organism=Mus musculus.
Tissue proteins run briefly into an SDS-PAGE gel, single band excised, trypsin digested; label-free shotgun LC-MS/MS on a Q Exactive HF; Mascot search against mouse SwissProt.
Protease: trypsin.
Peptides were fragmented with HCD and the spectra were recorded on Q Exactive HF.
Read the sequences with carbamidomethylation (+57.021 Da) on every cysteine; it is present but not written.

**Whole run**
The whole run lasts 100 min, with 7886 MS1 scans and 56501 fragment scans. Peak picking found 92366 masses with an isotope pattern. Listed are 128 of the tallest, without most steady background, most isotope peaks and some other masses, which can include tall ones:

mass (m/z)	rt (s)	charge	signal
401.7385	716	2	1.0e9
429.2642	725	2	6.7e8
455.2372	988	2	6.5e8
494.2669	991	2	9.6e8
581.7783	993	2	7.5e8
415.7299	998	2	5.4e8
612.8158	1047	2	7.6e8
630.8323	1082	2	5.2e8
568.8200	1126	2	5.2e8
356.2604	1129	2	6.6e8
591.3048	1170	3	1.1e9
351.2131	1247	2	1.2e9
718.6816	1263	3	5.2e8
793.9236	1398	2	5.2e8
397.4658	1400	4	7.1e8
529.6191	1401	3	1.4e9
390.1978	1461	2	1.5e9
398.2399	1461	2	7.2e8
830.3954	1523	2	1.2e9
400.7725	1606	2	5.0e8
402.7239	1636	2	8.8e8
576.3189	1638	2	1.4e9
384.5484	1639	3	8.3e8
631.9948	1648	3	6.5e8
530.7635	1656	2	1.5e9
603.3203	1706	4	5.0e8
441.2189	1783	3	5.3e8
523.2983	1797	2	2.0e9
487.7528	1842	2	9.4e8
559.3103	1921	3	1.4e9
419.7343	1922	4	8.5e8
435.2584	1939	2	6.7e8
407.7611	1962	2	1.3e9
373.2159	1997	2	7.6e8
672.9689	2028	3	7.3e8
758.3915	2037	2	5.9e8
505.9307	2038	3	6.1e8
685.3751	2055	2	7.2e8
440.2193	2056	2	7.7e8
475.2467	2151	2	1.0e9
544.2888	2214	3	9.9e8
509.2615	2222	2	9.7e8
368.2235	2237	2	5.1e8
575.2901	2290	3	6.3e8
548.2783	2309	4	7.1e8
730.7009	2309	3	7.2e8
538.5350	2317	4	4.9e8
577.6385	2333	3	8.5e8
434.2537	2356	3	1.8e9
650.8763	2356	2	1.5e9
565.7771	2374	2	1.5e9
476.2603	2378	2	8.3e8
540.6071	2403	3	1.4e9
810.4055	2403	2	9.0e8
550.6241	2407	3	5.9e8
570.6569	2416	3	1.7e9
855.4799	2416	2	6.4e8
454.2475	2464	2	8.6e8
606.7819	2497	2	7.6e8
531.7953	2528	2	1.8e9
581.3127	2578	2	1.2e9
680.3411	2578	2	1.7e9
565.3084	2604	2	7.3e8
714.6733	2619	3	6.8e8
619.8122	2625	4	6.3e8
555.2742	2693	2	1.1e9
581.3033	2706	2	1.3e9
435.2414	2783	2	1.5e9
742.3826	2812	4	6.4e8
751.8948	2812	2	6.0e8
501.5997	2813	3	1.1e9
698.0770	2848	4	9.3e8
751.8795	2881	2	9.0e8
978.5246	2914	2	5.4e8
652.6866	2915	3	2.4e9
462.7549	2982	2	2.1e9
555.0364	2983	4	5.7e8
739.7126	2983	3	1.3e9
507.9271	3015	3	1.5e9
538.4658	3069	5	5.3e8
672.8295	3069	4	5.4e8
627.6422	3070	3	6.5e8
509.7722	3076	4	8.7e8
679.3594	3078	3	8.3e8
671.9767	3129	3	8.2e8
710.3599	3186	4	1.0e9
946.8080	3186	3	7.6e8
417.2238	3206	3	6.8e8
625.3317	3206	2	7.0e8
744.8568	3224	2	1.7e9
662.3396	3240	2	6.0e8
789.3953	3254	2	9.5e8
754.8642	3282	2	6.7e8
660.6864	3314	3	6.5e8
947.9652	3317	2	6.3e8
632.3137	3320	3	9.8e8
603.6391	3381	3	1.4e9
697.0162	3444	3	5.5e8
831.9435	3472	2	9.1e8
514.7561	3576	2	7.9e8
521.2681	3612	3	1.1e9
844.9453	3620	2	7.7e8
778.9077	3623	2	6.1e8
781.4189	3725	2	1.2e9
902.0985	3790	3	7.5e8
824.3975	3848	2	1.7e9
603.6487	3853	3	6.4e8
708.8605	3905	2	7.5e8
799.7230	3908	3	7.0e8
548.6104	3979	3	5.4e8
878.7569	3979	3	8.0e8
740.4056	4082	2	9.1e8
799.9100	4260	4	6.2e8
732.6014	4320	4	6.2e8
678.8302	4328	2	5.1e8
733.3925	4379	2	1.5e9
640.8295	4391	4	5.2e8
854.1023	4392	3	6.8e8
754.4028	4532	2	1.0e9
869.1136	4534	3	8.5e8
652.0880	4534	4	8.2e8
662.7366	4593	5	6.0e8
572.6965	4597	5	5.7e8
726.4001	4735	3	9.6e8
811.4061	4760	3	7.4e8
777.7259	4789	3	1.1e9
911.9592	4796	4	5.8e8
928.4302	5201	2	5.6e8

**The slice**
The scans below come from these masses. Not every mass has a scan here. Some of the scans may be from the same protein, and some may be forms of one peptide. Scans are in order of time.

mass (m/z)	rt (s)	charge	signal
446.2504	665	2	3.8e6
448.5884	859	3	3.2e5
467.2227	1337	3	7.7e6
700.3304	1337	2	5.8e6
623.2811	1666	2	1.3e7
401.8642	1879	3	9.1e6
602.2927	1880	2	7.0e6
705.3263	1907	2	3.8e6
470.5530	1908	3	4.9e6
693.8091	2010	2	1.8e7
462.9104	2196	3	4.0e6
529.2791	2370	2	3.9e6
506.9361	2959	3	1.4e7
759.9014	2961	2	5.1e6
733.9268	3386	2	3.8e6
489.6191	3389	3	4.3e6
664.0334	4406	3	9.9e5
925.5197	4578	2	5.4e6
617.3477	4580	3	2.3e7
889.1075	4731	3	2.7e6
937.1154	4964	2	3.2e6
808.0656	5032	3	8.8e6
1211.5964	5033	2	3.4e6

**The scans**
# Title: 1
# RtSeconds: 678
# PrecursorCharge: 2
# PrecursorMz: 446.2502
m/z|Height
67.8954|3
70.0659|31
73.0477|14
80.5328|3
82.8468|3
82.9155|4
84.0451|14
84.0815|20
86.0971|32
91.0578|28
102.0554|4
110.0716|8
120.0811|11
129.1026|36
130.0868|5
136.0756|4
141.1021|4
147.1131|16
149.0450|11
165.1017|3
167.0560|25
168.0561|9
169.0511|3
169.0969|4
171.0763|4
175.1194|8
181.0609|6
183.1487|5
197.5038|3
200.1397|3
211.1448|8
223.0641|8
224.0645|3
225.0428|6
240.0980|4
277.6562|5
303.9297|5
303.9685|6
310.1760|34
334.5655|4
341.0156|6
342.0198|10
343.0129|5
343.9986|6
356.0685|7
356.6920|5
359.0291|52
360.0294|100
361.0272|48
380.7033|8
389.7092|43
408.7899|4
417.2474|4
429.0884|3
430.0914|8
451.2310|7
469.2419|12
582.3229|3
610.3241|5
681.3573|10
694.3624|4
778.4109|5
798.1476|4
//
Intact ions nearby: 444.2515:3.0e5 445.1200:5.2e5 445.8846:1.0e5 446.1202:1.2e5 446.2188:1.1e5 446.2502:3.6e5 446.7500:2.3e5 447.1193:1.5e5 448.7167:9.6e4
Assignment: LPAGKDYK
P(correct): 99%
Other candidates: -
Protein: Titin (Ttn, A2ASS6)
Peak annotations: {"389.7092": "y7++", "129.1026": "y1-H2O", "310.1760": "y2", "86.0971": "imm(L/I)", "70.0659": "imm(P)", "84.0815": "imm(K-NH3)", "147.1131": "y1", "469.2419": "int. PAGKD", "681.3573": "y6", "380.7033": "y7-H2O++", "211.1448": "b2", "778.4109": "y7", "183.1487": "a2", "610.3241": "y5", "130.0868": "y1-NH3", "136.0756": "imm(Y)", "582.3229": "b6"}

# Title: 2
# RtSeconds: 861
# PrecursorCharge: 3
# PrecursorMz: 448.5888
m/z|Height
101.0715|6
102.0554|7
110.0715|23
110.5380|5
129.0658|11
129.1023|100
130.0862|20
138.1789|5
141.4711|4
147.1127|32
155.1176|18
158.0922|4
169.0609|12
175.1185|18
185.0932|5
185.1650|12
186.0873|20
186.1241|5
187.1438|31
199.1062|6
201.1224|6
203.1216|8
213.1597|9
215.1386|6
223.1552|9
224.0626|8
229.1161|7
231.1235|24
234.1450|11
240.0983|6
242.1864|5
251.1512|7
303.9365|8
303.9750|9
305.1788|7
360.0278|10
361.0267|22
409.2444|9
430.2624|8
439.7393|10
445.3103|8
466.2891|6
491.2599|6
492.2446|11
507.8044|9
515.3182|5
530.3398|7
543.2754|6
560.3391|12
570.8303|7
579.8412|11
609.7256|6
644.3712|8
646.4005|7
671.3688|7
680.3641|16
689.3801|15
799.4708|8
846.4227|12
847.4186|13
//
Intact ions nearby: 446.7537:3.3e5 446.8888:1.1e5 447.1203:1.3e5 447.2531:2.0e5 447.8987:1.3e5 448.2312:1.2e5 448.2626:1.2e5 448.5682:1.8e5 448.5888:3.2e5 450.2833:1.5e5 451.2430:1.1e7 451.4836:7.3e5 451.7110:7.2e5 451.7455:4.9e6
Assignment: GQEVIKEDGKIK
P(correct): 99%
Other candidates: -
Protein: Titin (Ttn, A2ASS6)
Peak annotations: {"129.1023": "y1-H2O", "147.1127": "y1", "130.0862": "y1-NH3", "186.0873": "b2", "689.3801": "y6", "560.3391": "y5", "169.0609": "b2-NH3", "579.8412": "y10++", "409.2444": "y7++", "445.3103": "y4", "799.4708": "y7-H2O", "102.0554": "imm(E)", "570.8303": "y10-H2O++", "671.3688": "y6-H2O", "101.0715": "imm(Q)", "515.3182": "y9++", "242.1864": "y2-H2O", "158.0922": "a2"}

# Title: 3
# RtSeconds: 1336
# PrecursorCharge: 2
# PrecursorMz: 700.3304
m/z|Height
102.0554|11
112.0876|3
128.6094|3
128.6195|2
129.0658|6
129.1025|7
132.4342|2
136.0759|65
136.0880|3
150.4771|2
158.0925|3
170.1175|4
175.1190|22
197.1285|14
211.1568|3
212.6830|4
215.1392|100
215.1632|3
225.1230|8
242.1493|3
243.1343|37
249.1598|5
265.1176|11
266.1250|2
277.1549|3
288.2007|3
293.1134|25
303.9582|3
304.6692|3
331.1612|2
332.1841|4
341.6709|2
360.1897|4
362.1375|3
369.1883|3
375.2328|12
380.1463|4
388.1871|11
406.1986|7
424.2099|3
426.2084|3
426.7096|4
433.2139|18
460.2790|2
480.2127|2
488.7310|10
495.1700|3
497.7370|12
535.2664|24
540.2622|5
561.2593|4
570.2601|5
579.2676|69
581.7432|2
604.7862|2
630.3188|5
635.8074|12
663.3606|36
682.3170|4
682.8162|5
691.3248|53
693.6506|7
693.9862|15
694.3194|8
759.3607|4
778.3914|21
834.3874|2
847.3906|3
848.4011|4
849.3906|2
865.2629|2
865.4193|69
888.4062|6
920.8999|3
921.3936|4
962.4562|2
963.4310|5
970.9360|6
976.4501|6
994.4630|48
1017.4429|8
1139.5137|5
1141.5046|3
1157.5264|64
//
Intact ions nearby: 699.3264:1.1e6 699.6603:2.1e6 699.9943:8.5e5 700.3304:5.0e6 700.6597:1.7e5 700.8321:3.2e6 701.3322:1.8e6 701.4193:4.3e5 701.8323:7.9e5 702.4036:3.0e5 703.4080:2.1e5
Assignment: EIYESDKCSIR
P(correct): 99%
Other candidates: -
Protein: Titin (Ttn, A2ASS6)
Peak annotations: {"215.1392": "a2", "579.2676": "y9++", "865.4193": "y7", "136.0759": "imm(Y)", "1157.5264": "y9", "691.3248": "prec-H2O++", "994.4630": "y8", "243.1343": "b2", "663.3606": "y5", "293.1134": "int. YE", "535.2664": "y4", "175.1190": "y1", "778.3914": "y6", "433.2139": "y7++", "635.8074": "y10++", "497.7370": "y8++", "375.2328": "y3", "265.1176": "int. YE-CO", "102.0554": "a1", "388.1871": "b3-H2O", "488.7310": "y8-H2O++", "225.1230": "b2-H2O", "406.1986": "b3", "976.4501": "y8-H2O", "570.2601": "y9-H2O++", "1139.5137": "y9-H2O", "249.1598": "int. IY-CO", "332.1841": "y5++", "848.4011": "y7-NH3", "380.1463": "int. YES", "288.2007": "y2", "112.0876": "imm(R-NH3)", "424.2099": "y7-H2O++", "847.3906": "b7-H2O", "158.0925": "y1-NH3", "495.1700": "int. YESD", "362.1375": "int. YES-H2O", "277.1549": "int. IY", "331.1612": "int. SDK"}

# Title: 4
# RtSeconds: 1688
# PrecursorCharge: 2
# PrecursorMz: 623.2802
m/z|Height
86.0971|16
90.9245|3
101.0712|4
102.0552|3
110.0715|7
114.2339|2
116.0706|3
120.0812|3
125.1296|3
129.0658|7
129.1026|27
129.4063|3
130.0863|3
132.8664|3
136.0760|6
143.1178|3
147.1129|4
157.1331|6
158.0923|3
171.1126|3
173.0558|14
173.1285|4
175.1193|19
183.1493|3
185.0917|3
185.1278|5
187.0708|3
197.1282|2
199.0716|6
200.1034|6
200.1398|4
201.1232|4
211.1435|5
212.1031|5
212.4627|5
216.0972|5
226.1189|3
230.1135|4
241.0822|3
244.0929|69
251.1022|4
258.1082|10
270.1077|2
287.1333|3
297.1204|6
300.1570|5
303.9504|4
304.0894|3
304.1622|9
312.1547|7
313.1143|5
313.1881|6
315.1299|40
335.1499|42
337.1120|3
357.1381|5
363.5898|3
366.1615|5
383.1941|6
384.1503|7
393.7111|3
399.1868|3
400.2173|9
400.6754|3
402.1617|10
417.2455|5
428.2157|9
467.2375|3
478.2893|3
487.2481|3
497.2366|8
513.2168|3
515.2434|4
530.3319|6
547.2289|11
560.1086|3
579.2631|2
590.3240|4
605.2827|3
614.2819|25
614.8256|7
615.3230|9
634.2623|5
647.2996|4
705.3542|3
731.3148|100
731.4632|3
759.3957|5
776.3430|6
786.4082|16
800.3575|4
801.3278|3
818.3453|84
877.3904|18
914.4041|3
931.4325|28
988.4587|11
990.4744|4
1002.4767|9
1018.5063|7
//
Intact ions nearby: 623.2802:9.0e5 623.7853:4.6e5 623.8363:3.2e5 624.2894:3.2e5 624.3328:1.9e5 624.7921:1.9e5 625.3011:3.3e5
Assignment: DGAALSPSPDCR
P(correct): 99%
Other candidates: -
Protein: Titin (Ttn, A2ASS6)
Peak annotations: {"731.3148": "y6", "818.3453": "y7", "244.0929": "b3", "335.1499": "y2", "315.1299": "b4", "931.4325": "y8", "175.1193": "y1", "86.0971": "imm(L/I)", "173.0558": "b2", "547.2289": "y4", "1002.4767": "y9", "400.2173": "a5", "428.2157": "b5", "497.2366": "b6-H2O", "129.0658": "int. GA", "157.1331": "int. AL-CO", "313.1881": "int. GAAL", "200.1034": "int. GAA", "297.1204": "b4-H2O", "634.2623": "y5", "216.0972": "a3", "366.1615": "y6++", "185.1278": "int. AL", "101.0712": "int. GA-CO", "201.1232": "int. LS", "515.2434": "b6", "173.1285": "int. LS-CO", "400.6754": "y7-H2O++", "914.4041": "y8-NH3", "185.0917": "int. SP", "487.2481": "a6", "158.0923": "y1-NH3", "287.1333": "a4", "801.3278": "y7-NH3"}

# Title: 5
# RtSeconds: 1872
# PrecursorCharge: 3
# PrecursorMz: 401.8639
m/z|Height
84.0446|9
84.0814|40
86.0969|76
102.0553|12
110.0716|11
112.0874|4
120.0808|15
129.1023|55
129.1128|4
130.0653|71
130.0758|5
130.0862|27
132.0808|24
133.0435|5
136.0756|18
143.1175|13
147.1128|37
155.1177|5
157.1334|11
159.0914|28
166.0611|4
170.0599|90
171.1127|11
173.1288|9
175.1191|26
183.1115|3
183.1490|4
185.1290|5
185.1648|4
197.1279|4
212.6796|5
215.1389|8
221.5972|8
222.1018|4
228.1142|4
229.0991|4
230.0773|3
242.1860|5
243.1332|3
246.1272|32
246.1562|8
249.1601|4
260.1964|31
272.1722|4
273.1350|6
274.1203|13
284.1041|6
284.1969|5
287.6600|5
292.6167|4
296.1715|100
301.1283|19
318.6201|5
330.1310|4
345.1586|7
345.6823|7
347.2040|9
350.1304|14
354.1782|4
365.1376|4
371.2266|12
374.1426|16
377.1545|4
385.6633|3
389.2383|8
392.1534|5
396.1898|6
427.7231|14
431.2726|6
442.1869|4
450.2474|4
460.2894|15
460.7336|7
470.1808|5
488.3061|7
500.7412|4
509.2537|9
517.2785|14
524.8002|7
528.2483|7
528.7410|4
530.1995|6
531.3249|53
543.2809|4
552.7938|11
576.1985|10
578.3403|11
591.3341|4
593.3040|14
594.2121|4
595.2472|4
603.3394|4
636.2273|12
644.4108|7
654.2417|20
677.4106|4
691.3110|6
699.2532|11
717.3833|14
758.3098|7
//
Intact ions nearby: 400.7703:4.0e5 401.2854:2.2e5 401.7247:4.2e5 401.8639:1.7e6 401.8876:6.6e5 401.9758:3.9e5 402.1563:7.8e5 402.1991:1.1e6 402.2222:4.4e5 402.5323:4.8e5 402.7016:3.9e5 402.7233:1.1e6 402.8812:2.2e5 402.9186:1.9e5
Assignment: WYHNDVELK
P(correct): 99%
Other candidates: -
Protein: Titin (Ttn, A2ASS6)
Peak annotations: {"86.0969": "imm(L/I)", "129.1023": "y1-H2O", "84.0814": "imm(K-NH3)", "147.1128": "y1", "260.1964": "y2", "159.0914": "imm(W)", "130.0862": "y1-NH3", "301.1283": "b4++", "136.0756": "imm(Y)", "427.7231": "y7++", "717.3833": "y6", "350.1304": "b5-NH3++", "371.2266": "y3-H2O", "102.0553": "imm(E)", "110.0716": "imm(H)", "699.2532": "b5-NH3", "84.0446": "imm(E-H2O)", "509.2537": "y8++", "389.2383": "y3", "488.3061": "y4", "530.1995": "int. YHND", "396.1898": "prec-NH3+++", "242.1860": "y2-H2O", "603.3394": "y5", "500.7412": "y8-NH3++", "292.6167": "b4-NH3++"}
Another precursor seems to contribute: CLALATR [z=2] - y1 175.1191, b2 274.1203, b3 345.1586, y3 347.2040, y4 460.2894, y5 531.3249, y6 644.4108

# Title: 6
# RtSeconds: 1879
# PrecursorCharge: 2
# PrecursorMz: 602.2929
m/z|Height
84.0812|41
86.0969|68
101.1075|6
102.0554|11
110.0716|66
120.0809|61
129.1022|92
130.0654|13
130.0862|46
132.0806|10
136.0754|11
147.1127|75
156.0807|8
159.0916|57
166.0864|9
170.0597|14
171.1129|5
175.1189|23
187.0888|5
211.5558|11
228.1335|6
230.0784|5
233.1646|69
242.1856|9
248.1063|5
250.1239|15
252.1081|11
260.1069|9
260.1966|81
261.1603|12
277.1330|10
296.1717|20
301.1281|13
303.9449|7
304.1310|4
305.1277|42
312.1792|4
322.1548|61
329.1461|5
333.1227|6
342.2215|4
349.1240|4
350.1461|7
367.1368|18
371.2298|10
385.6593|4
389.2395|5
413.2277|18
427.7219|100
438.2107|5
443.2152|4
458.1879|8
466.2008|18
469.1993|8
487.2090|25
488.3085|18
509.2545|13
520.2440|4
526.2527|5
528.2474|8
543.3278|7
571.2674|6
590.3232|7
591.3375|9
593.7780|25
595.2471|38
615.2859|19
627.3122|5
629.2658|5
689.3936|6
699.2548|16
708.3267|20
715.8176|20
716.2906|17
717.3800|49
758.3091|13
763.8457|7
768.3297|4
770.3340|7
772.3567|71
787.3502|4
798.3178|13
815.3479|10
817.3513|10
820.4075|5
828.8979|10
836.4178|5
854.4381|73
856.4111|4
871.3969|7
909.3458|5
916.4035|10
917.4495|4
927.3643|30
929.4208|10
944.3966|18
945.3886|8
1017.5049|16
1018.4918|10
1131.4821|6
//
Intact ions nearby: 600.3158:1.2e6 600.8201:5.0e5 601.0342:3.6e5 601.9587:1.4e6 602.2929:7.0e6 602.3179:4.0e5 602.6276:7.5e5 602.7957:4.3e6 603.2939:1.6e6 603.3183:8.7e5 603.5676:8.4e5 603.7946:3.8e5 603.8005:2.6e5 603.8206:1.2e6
The same neutral mass as scan 5, at another charge and at about the same time. The peaks in common include scan 5's b4++, y1, y2, y3, y4, y6, y7++ and y8++.
Assignment: WYHNDVELK
P(correct): 99%
Other candidates: -
Protein: Titin (Ttn, A2ASS6)
Peak annotations: {"427.7219": "y7++", "129.1022": "y1-H2O", "260.1966": "y2", "147.1127": "y1", "854.4381": "y7", "86.0969": "imm(L/I)", "110.0716": "imm(H)", "322.1548": "a2", "159.0916": "imm(W)", "717.3800": "y6", "130.0862": "y1-NH3", "84.0812": "imm(K-NH3)", "927.3643": "b7-NH3", "487.2090": "b3", "593.7780": "prec-NH3++", "367.1368": "int. HND", "944.3966": "b7", "488.3085": "y4", "699.2548": "b5-NH3", "1017.5049": "y8", "509.2545": "y8++", "301.1281": "b4++", "798.3178": "b6-NH3", "252.1081": "int. HN", "102.0554": "imm(E)", "136.0754": "imm(Y)", "371.2298": "y3-H2O", "815.3479": "b6", "242.1856": "y2-H2O", "469.1993": "b3-H2O", "458.1879": "int. NDVE", "350.1461": "b2", "101.1075": "imm(K)", "230.0784": "int. ND", "329.1461": "int. NDV", "836.4178": "y7-H2O", "389.2395": "y3", "787.3502": "a6"}

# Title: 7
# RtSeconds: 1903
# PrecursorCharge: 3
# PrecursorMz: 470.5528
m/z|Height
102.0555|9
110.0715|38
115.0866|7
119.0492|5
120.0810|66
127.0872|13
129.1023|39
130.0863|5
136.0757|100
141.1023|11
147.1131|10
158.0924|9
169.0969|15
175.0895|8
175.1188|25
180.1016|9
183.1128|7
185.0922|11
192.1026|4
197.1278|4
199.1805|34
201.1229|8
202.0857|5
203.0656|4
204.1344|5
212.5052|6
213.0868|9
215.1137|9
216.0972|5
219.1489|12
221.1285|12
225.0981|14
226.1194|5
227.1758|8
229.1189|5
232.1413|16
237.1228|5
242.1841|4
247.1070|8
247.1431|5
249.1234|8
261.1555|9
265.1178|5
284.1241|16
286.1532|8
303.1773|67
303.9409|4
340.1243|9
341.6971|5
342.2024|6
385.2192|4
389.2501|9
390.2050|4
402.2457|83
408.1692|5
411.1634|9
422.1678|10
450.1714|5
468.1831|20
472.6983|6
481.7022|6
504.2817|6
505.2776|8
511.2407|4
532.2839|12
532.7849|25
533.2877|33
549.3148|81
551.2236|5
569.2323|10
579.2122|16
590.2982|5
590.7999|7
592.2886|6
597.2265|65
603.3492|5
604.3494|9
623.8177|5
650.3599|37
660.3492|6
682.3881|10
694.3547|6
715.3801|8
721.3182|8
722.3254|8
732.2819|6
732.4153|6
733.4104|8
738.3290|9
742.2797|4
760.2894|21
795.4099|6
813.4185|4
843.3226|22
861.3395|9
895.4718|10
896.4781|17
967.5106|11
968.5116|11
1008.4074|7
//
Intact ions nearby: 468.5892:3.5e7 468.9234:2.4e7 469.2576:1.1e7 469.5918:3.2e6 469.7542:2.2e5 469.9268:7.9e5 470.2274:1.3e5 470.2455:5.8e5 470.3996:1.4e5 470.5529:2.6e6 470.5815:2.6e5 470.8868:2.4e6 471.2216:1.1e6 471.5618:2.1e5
Assignment: HSDAGEYTFVAGR
P(correct): 99%
Other candidates: -
Protein: Titin (Ttn, A2ASS6)
Peak annotations: {"136.0757": "imm(Y)", "402.2457": "y4", "549.3148": "y5", "303.1773": "y3", "120.0810": "imm(F)", "597.2265": "b6", "110.0715": "imm(H)", "650.3599": "y6", "175.1188": "y1", "843.3226": "b8-H2O", "760.2894": "b7", "468.1831": "b5", "579.2122": "b6-H2O", "232.1413": "y2", "225.0981": "b2", "532.2839": "y5-NH3", "221.1285": "int. TF-CO", "219.1489": "int. FV-CO", "569.2323": "a6", "422.1678": "b8-H2O++", "102.0555": "imm(E)", "158.0924": "y1-NH3", "340.1243": "b3", "215.1137": "y2-NH3", "861.3395": "b8", "411.1634": "b4", "247.1070": "int. YT-H2O", "249.1234": "int. TF", "286.1532": "y3-NH3", "1008.4074": "b9", "795.4099": "y7-H2O", "247.1431": "int. FV", "265.1178": "int. YT", "450.1714": "b5-H2O", "237.1228": "int. YT-CO", "813.4185": "y7", "742.2797": "b7-H2O", "203.0656": "int. SD", "385.2192": "y4-NH3"}

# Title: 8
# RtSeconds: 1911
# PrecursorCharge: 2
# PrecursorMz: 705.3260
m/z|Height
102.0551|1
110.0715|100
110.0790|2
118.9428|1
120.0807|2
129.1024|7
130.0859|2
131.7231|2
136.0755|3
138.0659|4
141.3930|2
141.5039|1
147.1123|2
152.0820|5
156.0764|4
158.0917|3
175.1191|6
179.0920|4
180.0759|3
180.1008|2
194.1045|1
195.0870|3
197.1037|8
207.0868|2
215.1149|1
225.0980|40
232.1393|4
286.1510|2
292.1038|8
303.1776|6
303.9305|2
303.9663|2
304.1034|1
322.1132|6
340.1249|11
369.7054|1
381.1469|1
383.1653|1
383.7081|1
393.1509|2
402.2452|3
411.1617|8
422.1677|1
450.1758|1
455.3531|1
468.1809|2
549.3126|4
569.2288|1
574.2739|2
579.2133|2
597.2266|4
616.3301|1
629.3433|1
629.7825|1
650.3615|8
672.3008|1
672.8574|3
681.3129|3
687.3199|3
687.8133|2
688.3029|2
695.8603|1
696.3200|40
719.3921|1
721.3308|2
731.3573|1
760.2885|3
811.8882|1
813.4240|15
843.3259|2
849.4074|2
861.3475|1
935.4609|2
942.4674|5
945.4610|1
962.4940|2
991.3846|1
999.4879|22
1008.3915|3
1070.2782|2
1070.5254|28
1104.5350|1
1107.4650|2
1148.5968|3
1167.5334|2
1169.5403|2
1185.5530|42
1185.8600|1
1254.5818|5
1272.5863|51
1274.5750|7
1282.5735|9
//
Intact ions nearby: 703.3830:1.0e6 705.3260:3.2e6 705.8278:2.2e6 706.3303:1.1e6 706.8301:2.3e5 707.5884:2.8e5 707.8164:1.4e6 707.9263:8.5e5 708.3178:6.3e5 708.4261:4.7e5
Same neutral mass as scan 7, at another charge and at about the same time. The peaks in common include scan 7's b7, y1, y2, y3, y4, y5, y6 and y7.
Assignment: HSDAGEYTFVAGR
P(correct): 99%
Other candidates: -
Protein: Titin (Ttn, A2ASS6)
Peak annotations: {"110.0715": "imm(H)", "1272.5863": "y12", "1185.5530": "y11", "696.3200": "prec-H2O++", "225.0980": "b2", "1070.5254": "y10", "999.4879": "y9", "813.4240": "y7", "340.1249": "b3", "197.1037": "a2", "650.3615": "y6", "411.1617": "b4", "303.1776": "y3", "322.1132": "b3-H2O", "175.1191": "y1", "942.4674": "y8", "1254.5818": "y12-H2O", "597.2266": "b6", "549.3126": "y5", "232.1393": "y2", "402.2452": "y4", "760.2885": "b7", "158.0917": "y1-NH3", "136.0755": "imm(Y)", "120.0807": "imm(F)", "286.1510": "y3-NH3", "579.2133": "b6-H2O", "1167.5334": "y11-H2O", "393.1509": "b4-H2O", "207.0868": "b2-H2O", "468.1809": "b5", "1107.4650": "b10", "843.3259": "b8-H2O", "383.1653": "a4", "569.2288": "a6", "450.1758": "b5-H2O", "215.1149": "y2-NH3", "102.0551": "imm(E)", "422.1677": "b8-H2O++"}

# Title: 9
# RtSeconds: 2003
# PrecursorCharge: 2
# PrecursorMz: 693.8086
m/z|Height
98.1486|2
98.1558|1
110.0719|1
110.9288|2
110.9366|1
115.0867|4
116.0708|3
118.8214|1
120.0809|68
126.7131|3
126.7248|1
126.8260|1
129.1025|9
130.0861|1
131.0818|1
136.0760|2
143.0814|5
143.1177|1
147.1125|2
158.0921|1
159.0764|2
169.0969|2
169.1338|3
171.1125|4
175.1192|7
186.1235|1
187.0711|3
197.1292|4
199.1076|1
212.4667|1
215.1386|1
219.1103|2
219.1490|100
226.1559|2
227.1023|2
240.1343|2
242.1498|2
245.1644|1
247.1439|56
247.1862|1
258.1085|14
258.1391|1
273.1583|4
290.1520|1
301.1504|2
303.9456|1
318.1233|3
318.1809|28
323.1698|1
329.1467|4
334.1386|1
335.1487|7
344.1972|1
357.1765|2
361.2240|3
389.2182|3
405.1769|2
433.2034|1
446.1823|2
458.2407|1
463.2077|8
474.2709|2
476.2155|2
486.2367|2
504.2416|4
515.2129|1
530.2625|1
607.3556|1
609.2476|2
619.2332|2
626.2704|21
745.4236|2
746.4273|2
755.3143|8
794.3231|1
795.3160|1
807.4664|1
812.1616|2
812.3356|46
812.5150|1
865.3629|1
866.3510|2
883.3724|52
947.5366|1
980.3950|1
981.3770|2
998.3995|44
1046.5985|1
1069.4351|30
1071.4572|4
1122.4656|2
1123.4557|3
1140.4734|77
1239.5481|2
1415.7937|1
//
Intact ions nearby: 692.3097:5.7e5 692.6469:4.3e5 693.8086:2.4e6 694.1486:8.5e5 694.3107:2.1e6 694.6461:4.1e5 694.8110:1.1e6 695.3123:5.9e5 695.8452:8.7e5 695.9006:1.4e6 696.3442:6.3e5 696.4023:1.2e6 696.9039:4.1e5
Assignment: FVAADAGEYQCR
P(correct): 99%
Other candidates: -
Protein: Titin (Ttn, A2ASS6)
Peak annotations: {"219.1490": "a2", "1140.4734": "y10", "120.0809": "imm(F)", "247.1439": "b2", "883.3724": "y7", "812.3356": "y6", "998.3995": "y8", "1069.4351": "y9", "318.1809": "b3", "626.2704": "y4", "258.1085": "int. AAD", "463.2077": "y3", "755.3143": "y5", "175.1192": "y1", "335.1487": "y2", "143.0814": "int. AA", "115.0867": "int. AA-CO", "171.1125": "int. VA", "329.1467": "int. AADA", "504.2416": "b5", "187.0711": "int. AD", "318.1233": "y2-NH3", "1123.4557": "y10-NH3", "361.2240": "a4", "389.2182": "b4", "159.0764": "int. AD-CO", "1122.4656": "y10-H2O", "1239.5481": "y11", "446.1823": "y3-NH3", "486.2367": "b5-H2O", "981.3770": "y8-NH3", "609.2476": "y4-NH3", "357.1765": "int. VAAD", "242.1498": "int. VAA", "866.3510": "y7-NH3", "136.0760": "imm(Y)", "158.0921": "y1-NH3", "143.1177": "int. VA-CO", "980.3950": "y8-H2O", "795.3160": "y6-NH3", "794.3231": "y6-H2O", "865.3629": "y7-H2O"}

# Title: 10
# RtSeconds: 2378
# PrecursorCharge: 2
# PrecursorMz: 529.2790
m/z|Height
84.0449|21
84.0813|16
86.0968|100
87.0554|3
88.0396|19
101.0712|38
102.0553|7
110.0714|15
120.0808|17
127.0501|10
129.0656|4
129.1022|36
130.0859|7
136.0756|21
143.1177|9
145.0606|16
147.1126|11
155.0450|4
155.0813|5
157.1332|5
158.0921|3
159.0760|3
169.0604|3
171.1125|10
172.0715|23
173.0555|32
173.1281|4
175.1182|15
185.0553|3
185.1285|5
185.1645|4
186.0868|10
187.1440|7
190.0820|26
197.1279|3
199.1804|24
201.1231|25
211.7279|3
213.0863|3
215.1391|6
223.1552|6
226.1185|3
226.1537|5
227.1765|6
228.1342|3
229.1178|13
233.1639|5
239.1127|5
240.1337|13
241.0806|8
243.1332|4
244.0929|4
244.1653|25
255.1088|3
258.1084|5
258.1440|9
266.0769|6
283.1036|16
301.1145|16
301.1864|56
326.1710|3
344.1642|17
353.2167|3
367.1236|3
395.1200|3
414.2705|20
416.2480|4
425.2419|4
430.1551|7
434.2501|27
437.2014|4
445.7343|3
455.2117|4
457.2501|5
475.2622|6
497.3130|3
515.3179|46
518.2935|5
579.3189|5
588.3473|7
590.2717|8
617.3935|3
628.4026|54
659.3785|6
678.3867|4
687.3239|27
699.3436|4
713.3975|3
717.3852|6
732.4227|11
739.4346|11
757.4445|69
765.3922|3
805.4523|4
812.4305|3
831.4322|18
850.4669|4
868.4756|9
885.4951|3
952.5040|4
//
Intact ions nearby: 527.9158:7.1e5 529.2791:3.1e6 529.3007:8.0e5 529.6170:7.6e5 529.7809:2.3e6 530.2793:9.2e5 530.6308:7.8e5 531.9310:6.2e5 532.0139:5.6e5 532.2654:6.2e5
Assignment: DGQELTLGPK
P(correct): 99%
Other candidates: -
Protein: Titin (Ttn, A2ASS6)
Peak annotations: {"86.0968": "imm(L/I)", "757.4445": "y7", "301.1864": "y3", "628.4026": "y6", "515.3179": "y5", "101.0712": "imm(Q)", "129.1022": "y1-H2O", "173.0555": "b2", "434.2501": "y8-H2O++", "244.1653": "y2", "84.0449": "imm(E-H2O)", "414.2705": "y4", "88.0396": "a1", "283.1036": "b3-H2O", "301.1145": "b3", "84.0813": "imm(K-NH3)", "145.0606": "a2", "147.1126": "y1", "739.4346": "y7-H2O", "171.1125": "int. LG", "186.0868": "int. GQ", "143.1177": "int. LG-CO", "868.4756": "y8-NH3", "187.1440": "int. LT-CO", "430.1551": "b4", "130.0859": "y1-NH3", "102.0553": "imm(E)", "215.1391": "int. LT", "226.1537": "y2-H2O", "155.0813": "int. GP", "258.1084": "int. QE", "155.0450": "b2-H2O", "243.1332": "int. EL", "885.4951": "y8", "158.0921": "int. GQ-CO", "197.1279": "int. LT-H2O", "497.3130": "y5-H2O"}

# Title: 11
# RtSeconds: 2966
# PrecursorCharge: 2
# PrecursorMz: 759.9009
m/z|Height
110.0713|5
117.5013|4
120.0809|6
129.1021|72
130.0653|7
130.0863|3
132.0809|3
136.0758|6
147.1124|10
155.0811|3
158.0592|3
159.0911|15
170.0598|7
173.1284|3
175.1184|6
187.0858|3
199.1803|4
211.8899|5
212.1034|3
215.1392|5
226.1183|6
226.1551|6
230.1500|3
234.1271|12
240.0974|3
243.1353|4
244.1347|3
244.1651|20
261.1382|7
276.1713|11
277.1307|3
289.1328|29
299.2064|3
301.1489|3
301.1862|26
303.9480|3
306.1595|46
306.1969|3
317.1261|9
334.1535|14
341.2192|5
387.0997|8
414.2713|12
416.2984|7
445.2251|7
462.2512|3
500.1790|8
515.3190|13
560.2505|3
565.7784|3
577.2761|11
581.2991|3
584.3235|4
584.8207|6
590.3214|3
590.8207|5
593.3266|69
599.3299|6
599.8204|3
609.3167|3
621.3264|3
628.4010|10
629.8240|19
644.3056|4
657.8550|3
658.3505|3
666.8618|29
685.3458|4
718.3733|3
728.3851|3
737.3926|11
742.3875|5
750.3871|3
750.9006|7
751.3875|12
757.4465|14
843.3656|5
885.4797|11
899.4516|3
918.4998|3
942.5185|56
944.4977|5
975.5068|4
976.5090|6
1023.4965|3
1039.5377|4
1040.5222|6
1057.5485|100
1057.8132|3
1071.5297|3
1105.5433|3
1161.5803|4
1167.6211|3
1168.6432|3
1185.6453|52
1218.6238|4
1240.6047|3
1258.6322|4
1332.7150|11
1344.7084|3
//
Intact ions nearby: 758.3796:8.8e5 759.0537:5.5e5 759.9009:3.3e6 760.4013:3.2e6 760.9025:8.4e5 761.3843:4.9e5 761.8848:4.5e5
Against scan 10, this peptide measures about 461.24 Da heavier. Recurring here: that scan's y1, y2, y3, y4, y5, y6 and y7.
Assignment: WFKDGQELTLGPK
P(correct): 99%
Other candidates: -
Protein: Titin (Ttn, A2ASS6)
Peak annotations: {"1057.5485": "y10", "129.1021": "y1-H2O", "593.3266": "y11++", "942.5185": "y9", "1185.6453": "y11", "306.1595": "a2", "666.8618": "y12++", "301.1862": "y3", "244.1651": "y2", "159.0911": "imm(W)", "334.1535": "b2", "757.4465": "y7", "515.3190": "y5", "414.2713": "y4", "751.3875": "prec-NH3++", "577.2761": "b4", "276.1713": "int. FK", "1332.7150": "y12", "628.4010": "y6", "147.1124": "y1", "750.9006": "prec-H2O++", "445.2251": "b3-NH3", "1040.5222": "y10-NH3", "120.0809": "imm(F)", "584.8207": "y11-NH3++", "226.1551": "y2-H2O", "215.1392": "int. LT", "584.3235": "y11-H2O++", "1218.6238": "b10", "243.1353": "int. EL", "1039.5377": "y10-H2O", "155.0811": "int. GP", "130.0863": "y1-NH3", "301.1489": "int. KDG", "560.2505": "b4-NH3", "658.3505": "y12-NH3++", "462.2512": "b3", "657.8550": "y12-H2O++"}

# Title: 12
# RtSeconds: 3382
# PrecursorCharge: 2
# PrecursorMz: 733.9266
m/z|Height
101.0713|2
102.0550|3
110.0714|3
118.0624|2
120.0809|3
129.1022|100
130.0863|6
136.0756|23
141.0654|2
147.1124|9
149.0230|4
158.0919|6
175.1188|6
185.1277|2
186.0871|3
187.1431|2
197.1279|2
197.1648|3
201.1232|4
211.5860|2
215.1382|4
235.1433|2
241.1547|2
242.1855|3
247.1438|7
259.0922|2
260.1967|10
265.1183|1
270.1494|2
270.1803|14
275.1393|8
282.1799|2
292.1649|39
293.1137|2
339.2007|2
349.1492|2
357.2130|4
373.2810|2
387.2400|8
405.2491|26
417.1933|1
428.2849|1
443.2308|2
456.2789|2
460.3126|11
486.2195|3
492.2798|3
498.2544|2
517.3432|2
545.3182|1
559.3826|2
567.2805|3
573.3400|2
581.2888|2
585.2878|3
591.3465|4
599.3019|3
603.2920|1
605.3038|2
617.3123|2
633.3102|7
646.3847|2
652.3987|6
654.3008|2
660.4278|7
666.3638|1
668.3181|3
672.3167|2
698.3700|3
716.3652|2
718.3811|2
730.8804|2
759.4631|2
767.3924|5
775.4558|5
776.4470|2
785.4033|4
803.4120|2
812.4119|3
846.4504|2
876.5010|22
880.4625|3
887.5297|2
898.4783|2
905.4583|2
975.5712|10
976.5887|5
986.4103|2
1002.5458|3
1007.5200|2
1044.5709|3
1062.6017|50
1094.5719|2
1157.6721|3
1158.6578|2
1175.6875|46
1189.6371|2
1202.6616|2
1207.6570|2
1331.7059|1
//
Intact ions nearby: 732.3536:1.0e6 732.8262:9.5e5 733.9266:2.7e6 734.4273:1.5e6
Assignment: YKISVTDTVSILK
P(correct): 99%
Other candidates: -
Protein: Titin (Ttn, A2ASS6)
Peak annotations: {"129.1022": "y1-H2O", "1062.6017": "y10", "1175.6875": "y11", "292.1649": "b2", "405.2491": "b3", "136.0756": "imm(Y)", "876.5010": "y8", "460.3126": "y4", "260.1967": "y2", "975.5712": "y9", "147.1124": "y1", "387.2400": "b3-H2O", "275.1393": "b2-NH3", "660.4278": "y6", "652.3987": "y12++", "130.0863": "y1-NH3", "775.4558": "y7", "201.1232": "int. IS", "591.3465": "b5", "492.2798": "b4", "242.1855": "y2-H2O", "1157.6721": "y11-H2O", "373.2810": "y3", "573.3400": "b5-H2O", "1094.5719": "b10", "559.3826": "y5", "1158.6578": "y11-NH3", "1189.6371": "b11-H2O", "1207.6570": "b11", "428.2849": "int. KISV"}

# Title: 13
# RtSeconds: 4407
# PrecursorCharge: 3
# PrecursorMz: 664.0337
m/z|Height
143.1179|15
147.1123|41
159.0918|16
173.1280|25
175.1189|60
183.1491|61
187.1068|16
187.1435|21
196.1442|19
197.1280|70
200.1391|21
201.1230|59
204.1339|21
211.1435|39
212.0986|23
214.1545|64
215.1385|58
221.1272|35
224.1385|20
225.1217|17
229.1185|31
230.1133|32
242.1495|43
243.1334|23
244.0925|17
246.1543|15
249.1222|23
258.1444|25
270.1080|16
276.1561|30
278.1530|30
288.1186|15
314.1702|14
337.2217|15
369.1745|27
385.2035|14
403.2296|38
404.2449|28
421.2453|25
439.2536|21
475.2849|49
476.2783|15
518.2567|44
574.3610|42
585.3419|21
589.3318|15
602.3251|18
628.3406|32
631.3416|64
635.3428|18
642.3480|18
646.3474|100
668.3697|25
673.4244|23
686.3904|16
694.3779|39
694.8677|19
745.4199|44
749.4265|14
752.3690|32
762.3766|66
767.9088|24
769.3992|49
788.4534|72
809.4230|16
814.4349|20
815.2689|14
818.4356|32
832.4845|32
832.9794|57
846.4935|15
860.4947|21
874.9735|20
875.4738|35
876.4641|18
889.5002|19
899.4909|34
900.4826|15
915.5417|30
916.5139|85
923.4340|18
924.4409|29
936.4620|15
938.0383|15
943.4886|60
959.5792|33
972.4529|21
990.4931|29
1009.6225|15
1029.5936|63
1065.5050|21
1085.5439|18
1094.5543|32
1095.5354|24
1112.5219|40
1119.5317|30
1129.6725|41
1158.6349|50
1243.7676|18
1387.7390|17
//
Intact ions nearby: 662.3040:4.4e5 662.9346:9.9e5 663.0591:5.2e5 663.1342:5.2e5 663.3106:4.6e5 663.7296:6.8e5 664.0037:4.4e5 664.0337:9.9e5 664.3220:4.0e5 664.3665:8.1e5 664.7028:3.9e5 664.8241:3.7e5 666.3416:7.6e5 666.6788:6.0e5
Assignment: QLITFTQELQDVVAKEK
P(correct): 99%
Other candidates: -
Protein: Titin (Ttn, A2ASS6)
Peak annotations: {"916.5139": "y8", "788.4534": "y7", "214.1545": "a2", "1029.5936": "y9", "943.4886": "b8-H2O", "1158.6349": "y10", "475.2849": "y4", "242.1495": "b2", "574.3610": "y5", "147.1123": "y1", "694.3779": "y12++", "875.4738": "y15++ 13C", "899.4909": "y8-NH3", "818.4356": "y14++", "276.1561": "y2", "404.2449": "y3", "258.1444": "y2-H2O", "767.9088": "y13++", "673.4244": "y6", "585.3419": "b5-H2O", "439.2536": "b4-NH3", "814.4349": "b7-H2O", "874.9735": "y15++", "224.1385": "b2-H2O", "635.3428": "y11-NH3++", "225.1217": "b2-NH3", "1387.7390": "y12", "686.3904": "b6-H2O", "809.4230": "y14-H2O++", "337.2217": "y6++", "314.1702": "int. DVV"}

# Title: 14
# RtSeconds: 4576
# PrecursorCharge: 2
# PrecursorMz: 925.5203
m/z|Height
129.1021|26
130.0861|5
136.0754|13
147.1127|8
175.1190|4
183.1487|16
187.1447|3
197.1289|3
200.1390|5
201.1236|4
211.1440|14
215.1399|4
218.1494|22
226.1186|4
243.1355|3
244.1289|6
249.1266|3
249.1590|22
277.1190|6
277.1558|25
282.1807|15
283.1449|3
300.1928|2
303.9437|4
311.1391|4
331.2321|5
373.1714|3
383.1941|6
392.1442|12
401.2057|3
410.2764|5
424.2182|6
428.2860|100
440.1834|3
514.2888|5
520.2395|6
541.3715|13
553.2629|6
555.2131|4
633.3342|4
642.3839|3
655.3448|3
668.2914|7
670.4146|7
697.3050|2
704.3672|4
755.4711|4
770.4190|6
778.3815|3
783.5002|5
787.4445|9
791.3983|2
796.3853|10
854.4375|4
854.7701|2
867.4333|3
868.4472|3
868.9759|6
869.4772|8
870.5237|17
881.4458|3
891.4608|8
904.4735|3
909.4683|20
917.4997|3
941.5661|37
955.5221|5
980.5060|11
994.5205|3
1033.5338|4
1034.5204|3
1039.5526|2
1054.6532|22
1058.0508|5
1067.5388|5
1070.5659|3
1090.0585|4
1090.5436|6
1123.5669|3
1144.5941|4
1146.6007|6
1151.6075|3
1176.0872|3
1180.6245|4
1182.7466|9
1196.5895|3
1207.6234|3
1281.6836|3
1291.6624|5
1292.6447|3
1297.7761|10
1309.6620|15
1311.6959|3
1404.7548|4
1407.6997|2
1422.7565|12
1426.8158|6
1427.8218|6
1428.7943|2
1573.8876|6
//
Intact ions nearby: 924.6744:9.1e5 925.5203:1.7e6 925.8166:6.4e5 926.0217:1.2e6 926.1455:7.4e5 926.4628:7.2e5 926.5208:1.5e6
Assignment: IYFEDKIASLEIPLAK
P(correct): 99%
Other candidates: -
Protein: Titin (Ttn, A2ASS6)
Peak annotations: {"428.2860": "y4", "941.5661": "y9", "129.1021": "y1-H2O", "277.1558": "b2", "218.1494": "y2", "1054.6532": "y10", "249.1590": "a2", "909.4683": "b7", "870.5237": "y8", "183.1487": "int. IP-CO", "282.1807": "int. PLA", "1309.6620": "b11", "211.1440": "int. IP", "541.3715": "y5", "136.0754": "imm(Y)", "1422.7565": "b12", "392.1442": "int. FED", "980.5060": "b8", "796.3853": "b6", "1297.7761": "y12", "787.4445": "y14++", "1182.7466": "y11", "147.1127": "y1", "869.4772": "y15++ 13C", "891.4608": "b7-H2O", "668.2914": "b5", "670.4146": "y6", "424.2182": "b3", "1573.8876": "y14", "1427.8218": "y13 13C", "244.1289": "int. DK", "277.1190": "int. FE", "520.2395": "int. FEDK", "553.2629": "b4", "1426.8158": "y13", "868.9759": "y15++", "130.0861": "y1-NH3", "1291.6624": "b11-H2O", "200.1390": "y2-H2O", "1067.5388": "b9", "331.2321": "y3", "783.5002": "y7", "410.2764": "y4-H2O", "1180.6245": "b10", "311.1391": "int. YF", "201.1236": "y2-NH3", "1404.7548": "b12-H2O", "215.1399": "int. LE-CO", "440.1834": "int. YFE", "655.3448": "b11++", "243.1355": "int. LE", "283.1449": "int. YF-CO", "401.2057": "int. ASLE", "1292.6447": "b11-NH3", "373.1714": "int. EDK", "778.3815": "b6-H2O"}

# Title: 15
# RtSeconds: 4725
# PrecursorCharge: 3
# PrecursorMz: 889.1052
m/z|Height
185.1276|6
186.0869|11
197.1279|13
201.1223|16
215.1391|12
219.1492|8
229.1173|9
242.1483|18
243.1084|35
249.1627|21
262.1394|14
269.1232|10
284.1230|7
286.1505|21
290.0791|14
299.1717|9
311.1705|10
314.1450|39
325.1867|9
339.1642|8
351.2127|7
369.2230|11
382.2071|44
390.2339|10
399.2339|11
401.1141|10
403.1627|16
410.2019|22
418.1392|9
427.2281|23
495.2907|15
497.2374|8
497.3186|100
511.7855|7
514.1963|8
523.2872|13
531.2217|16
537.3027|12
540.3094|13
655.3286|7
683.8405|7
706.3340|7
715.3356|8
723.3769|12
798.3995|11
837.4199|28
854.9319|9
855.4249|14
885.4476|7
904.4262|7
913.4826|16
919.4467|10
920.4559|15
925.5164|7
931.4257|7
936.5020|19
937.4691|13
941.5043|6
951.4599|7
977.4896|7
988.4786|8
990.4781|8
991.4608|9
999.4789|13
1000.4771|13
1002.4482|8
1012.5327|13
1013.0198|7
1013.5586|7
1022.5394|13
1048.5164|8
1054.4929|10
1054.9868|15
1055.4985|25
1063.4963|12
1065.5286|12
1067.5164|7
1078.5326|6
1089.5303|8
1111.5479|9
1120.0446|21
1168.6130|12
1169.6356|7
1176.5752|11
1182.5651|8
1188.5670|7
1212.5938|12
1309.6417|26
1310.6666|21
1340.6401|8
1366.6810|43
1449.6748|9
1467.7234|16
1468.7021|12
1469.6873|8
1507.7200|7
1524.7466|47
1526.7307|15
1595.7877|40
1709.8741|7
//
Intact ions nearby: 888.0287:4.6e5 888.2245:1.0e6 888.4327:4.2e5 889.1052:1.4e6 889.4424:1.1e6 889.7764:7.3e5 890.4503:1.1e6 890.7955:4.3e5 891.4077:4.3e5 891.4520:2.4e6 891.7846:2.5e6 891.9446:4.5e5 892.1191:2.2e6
Assignment: GANALLQCEIAGTGPFEVNWFKDK
P(correct): 99%
Other candidates: -
Protein: Titin (Ttn, A2ASS6)
Peak annotations: {"1524.7466": "y13", "1366.6810": "y11", "1595.7877": "y14", "314.1450": "b4", "243.1084": "b3", "837.4199": "y6", "1309.6417": "y10", "427.2281": "b5", "410.2019": "b5-NH3", "1120.0446": "y19++", "286.1505": "a4", "936.5020": "y7", "242.1483": "int. LQ", "1467.7234": "y12", "201.1223": "int. EV-CO", "403.1627": "int. CEI", "531.2217": "int. LQCE", "1054.9868": "y18-NH3++", "290.0791": "int. CE", "262.1394": "y2", "540.3094": "b6", "523.2872": "b6-NH3", "999.4789": "y17++", "537.3027": "y4", "723.3769": "y5", "1212.5938": "y9", "1063.4963": "y18++", "1065.5286": "y8", "1176.5752": "y20++", "399.2339": "a5", "186.0869": "int. AN", "798.3995": "y14++", "919.4467": "y16++", "390.2339": "y3", "1054.4929": "y18-H2O++", "229.1173": "int. EV", "854.9319": "y15++", "299.1717": "int. NAL", "1111.5479": "y19-NH3++", "418.1392": "int. QCE", "1048.5164": "y8-NH3", "990.4781": "y17-H2O++", "1507.7200": "y13-NH3", "683.8405": "y11++", "655.3286": "y10++", "185.1276": "int. AL"}

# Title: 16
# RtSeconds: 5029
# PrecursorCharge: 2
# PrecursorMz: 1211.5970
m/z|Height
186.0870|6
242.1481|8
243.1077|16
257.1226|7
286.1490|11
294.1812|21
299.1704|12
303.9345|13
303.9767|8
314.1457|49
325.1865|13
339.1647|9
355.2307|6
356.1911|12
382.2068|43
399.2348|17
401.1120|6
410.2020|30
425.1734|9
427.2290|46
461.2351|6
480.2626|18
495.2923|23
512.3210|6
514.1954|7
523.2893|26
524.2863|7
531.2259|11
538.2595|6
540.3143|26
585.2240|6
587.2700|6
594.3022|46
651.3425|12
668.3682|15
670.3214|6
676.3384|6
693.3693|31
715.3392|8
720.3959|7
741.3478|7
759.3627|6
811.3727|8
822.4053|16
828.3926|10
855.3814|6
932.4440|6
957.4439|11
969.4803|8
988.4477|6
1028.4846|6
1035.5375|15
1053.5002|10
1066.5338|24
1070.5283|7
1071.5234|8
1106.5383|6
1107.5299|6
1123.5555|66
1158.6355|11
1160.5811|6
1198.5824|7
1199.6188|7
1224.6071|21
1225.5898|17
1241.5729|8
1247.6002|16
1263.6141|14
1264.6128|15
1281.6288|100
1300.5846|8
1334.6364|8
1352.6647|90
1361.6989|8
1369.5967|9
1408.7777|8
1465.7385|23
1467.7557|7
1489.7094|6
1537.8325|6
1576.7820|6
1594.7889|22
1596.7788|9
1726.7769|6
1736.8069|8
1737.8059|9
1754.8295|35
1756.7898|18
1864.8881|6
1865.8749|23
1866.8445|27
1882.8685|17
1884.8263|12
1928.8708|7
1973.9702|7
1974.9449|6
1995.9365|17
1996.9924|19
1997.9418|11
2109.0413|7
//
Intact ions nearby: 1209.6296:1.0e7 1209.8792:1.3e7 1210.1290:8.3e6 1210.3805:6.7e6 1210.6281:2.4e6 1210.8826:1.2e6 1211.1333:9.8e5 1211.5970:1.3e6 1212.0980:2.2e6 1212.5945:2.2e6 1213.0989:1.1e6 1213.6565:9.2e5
Against scan 15, this peptide measures about 243.11 Da lighter. Shared peaks include that scan's b3, b4, b5 and b6. Moved by the same mass: scan 15's y4 to 294.1812 (y2 here), y5 to 480.2626 (y3 here), y6 to 594.3022 (y4 here), y8 to 822.4053 (y6 here), y9 to 969.4803 (y7 here).
Assignment: GANALLQCEIAGTGPFEVNWFK
P(correct): 99%
Other candidates: -
Protein: Titin (Ttn, A2ASS6)
Peak annotations: {"1281.6288": "y11", "1352.6647": "y12", "1123.5555": "y9", "314.1457": "b4", "594.3022": "y4", "427.2290": "b5", "1754.8295": "y15", "693.3693": "y5", "410.2020": "b5-NH3", "540.3143": "b6", "523.2893": "b6-NH3", "1066.5338": "y8", "1865.8749": "y16-NH3", "1465.7385": "y13", "1594.7889": "y14", "1224.6071": "y10", "294.1812": "y2", "480.2626": "y3", "1882.8685": "y16", "1995.9365": "y17", "399.2348": "a5", "822.4053": "y6", "243.1077": "b3", "1264.6128": "y11-NH3", "668.3682": "b7", "1263.6141": "y11-H2O", "651.3425": "b7-NH3", "299.1704": "int. NAL", "286.1490": "a4", "531.2259": "int. LQCE", "957.4439": "b9", "1053.5002": "b10-NH3", "828.3926": "b8", "1737.8059": "y15-NH3", "1071.5234": "b10 13C", "1334.6364": "y12-H2O", "242.1481": "int. LQ", "1736.8069": "y15-H2O", "811.3727": "b8-NH3", "969.4803": "y7", "1070.5283": "b10", "257.1226": "int. ANA", "2109.0413": "y18", "1198.5824": "b12", "512.3210": "a6", "1576.7820": "y14-H2O", "1106.5383": "y9-NH3", "355.2307": "int. LLQ", "676.3384": "y5-NH3", "1864.8881": "y16-H2O", "186.0870": "int. AN"}

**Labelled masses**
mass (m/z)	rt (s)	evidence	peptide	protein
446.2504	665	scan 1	LPAGKDYK	Ttn
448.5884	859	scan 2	GQEVIKEDGKIK	Ttn
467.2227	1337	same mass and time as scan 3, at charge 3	EIYESDKCSIR	Ttn
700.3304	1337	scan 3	EIYESDKCSIR	Ttn
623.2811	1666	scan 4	DGAALSPSPDCR	Ttn
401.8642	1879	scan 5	WYHNDVELK	Ttn
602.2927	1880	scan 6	WYHNDVELK	Ttn
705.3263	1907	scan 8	HSDAGEYTFVAGR	Ttn
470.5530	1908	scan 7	HSDAGEYTFVAGR	Ttn
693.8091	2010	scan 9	FVAADAGEYQCR	Ttn
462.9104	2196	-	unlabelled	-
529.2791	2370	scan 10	DGQELTLGPK	Ttn
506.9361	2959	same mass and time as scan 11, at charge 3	WFKDGQELTLGPK	Ttn
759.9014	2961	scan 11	WFKDGQELTLGPK	Ttn
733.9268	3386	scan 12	YKISVTDTVSILK	Ttn
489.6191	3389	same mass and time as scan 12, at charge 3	YKISVTDTVSILK	Ttn
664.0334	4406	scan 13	QLITFTQELQDVVAKEK	Ttn
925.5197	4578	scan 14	IYFEDKIASLEIPLAK	Ttn
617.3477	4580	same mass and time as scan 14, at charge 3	IYFEDKIASLEIPLAK	Ttn
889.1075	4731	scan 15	GANALLQCEIAGTGPFEVNWFKDK	Ttn
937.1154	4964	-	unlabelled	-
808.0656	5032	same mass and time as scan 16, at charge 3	GANALLQCEIAGTGPFEVNWFK	Ttn
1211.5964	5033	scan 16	GANALLQCEIAGTGPFEVNWFK	Ttn

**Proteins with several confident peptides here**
- Scans 1, 2, 3, 4, 5, 6, 7, 8, 9, 10, 11, 12, 13, 14, 15 and 16: 14 peptides of Titin (Ttn, A2ASS6). These scans cover residues 2178-2194, 2305-2313, 3218-3230, 4383-4393, 4475-4486, 4572-4595, 4733-4756, 4848-4859, 5343-5354 and 5500-5525 of its 35213 residues.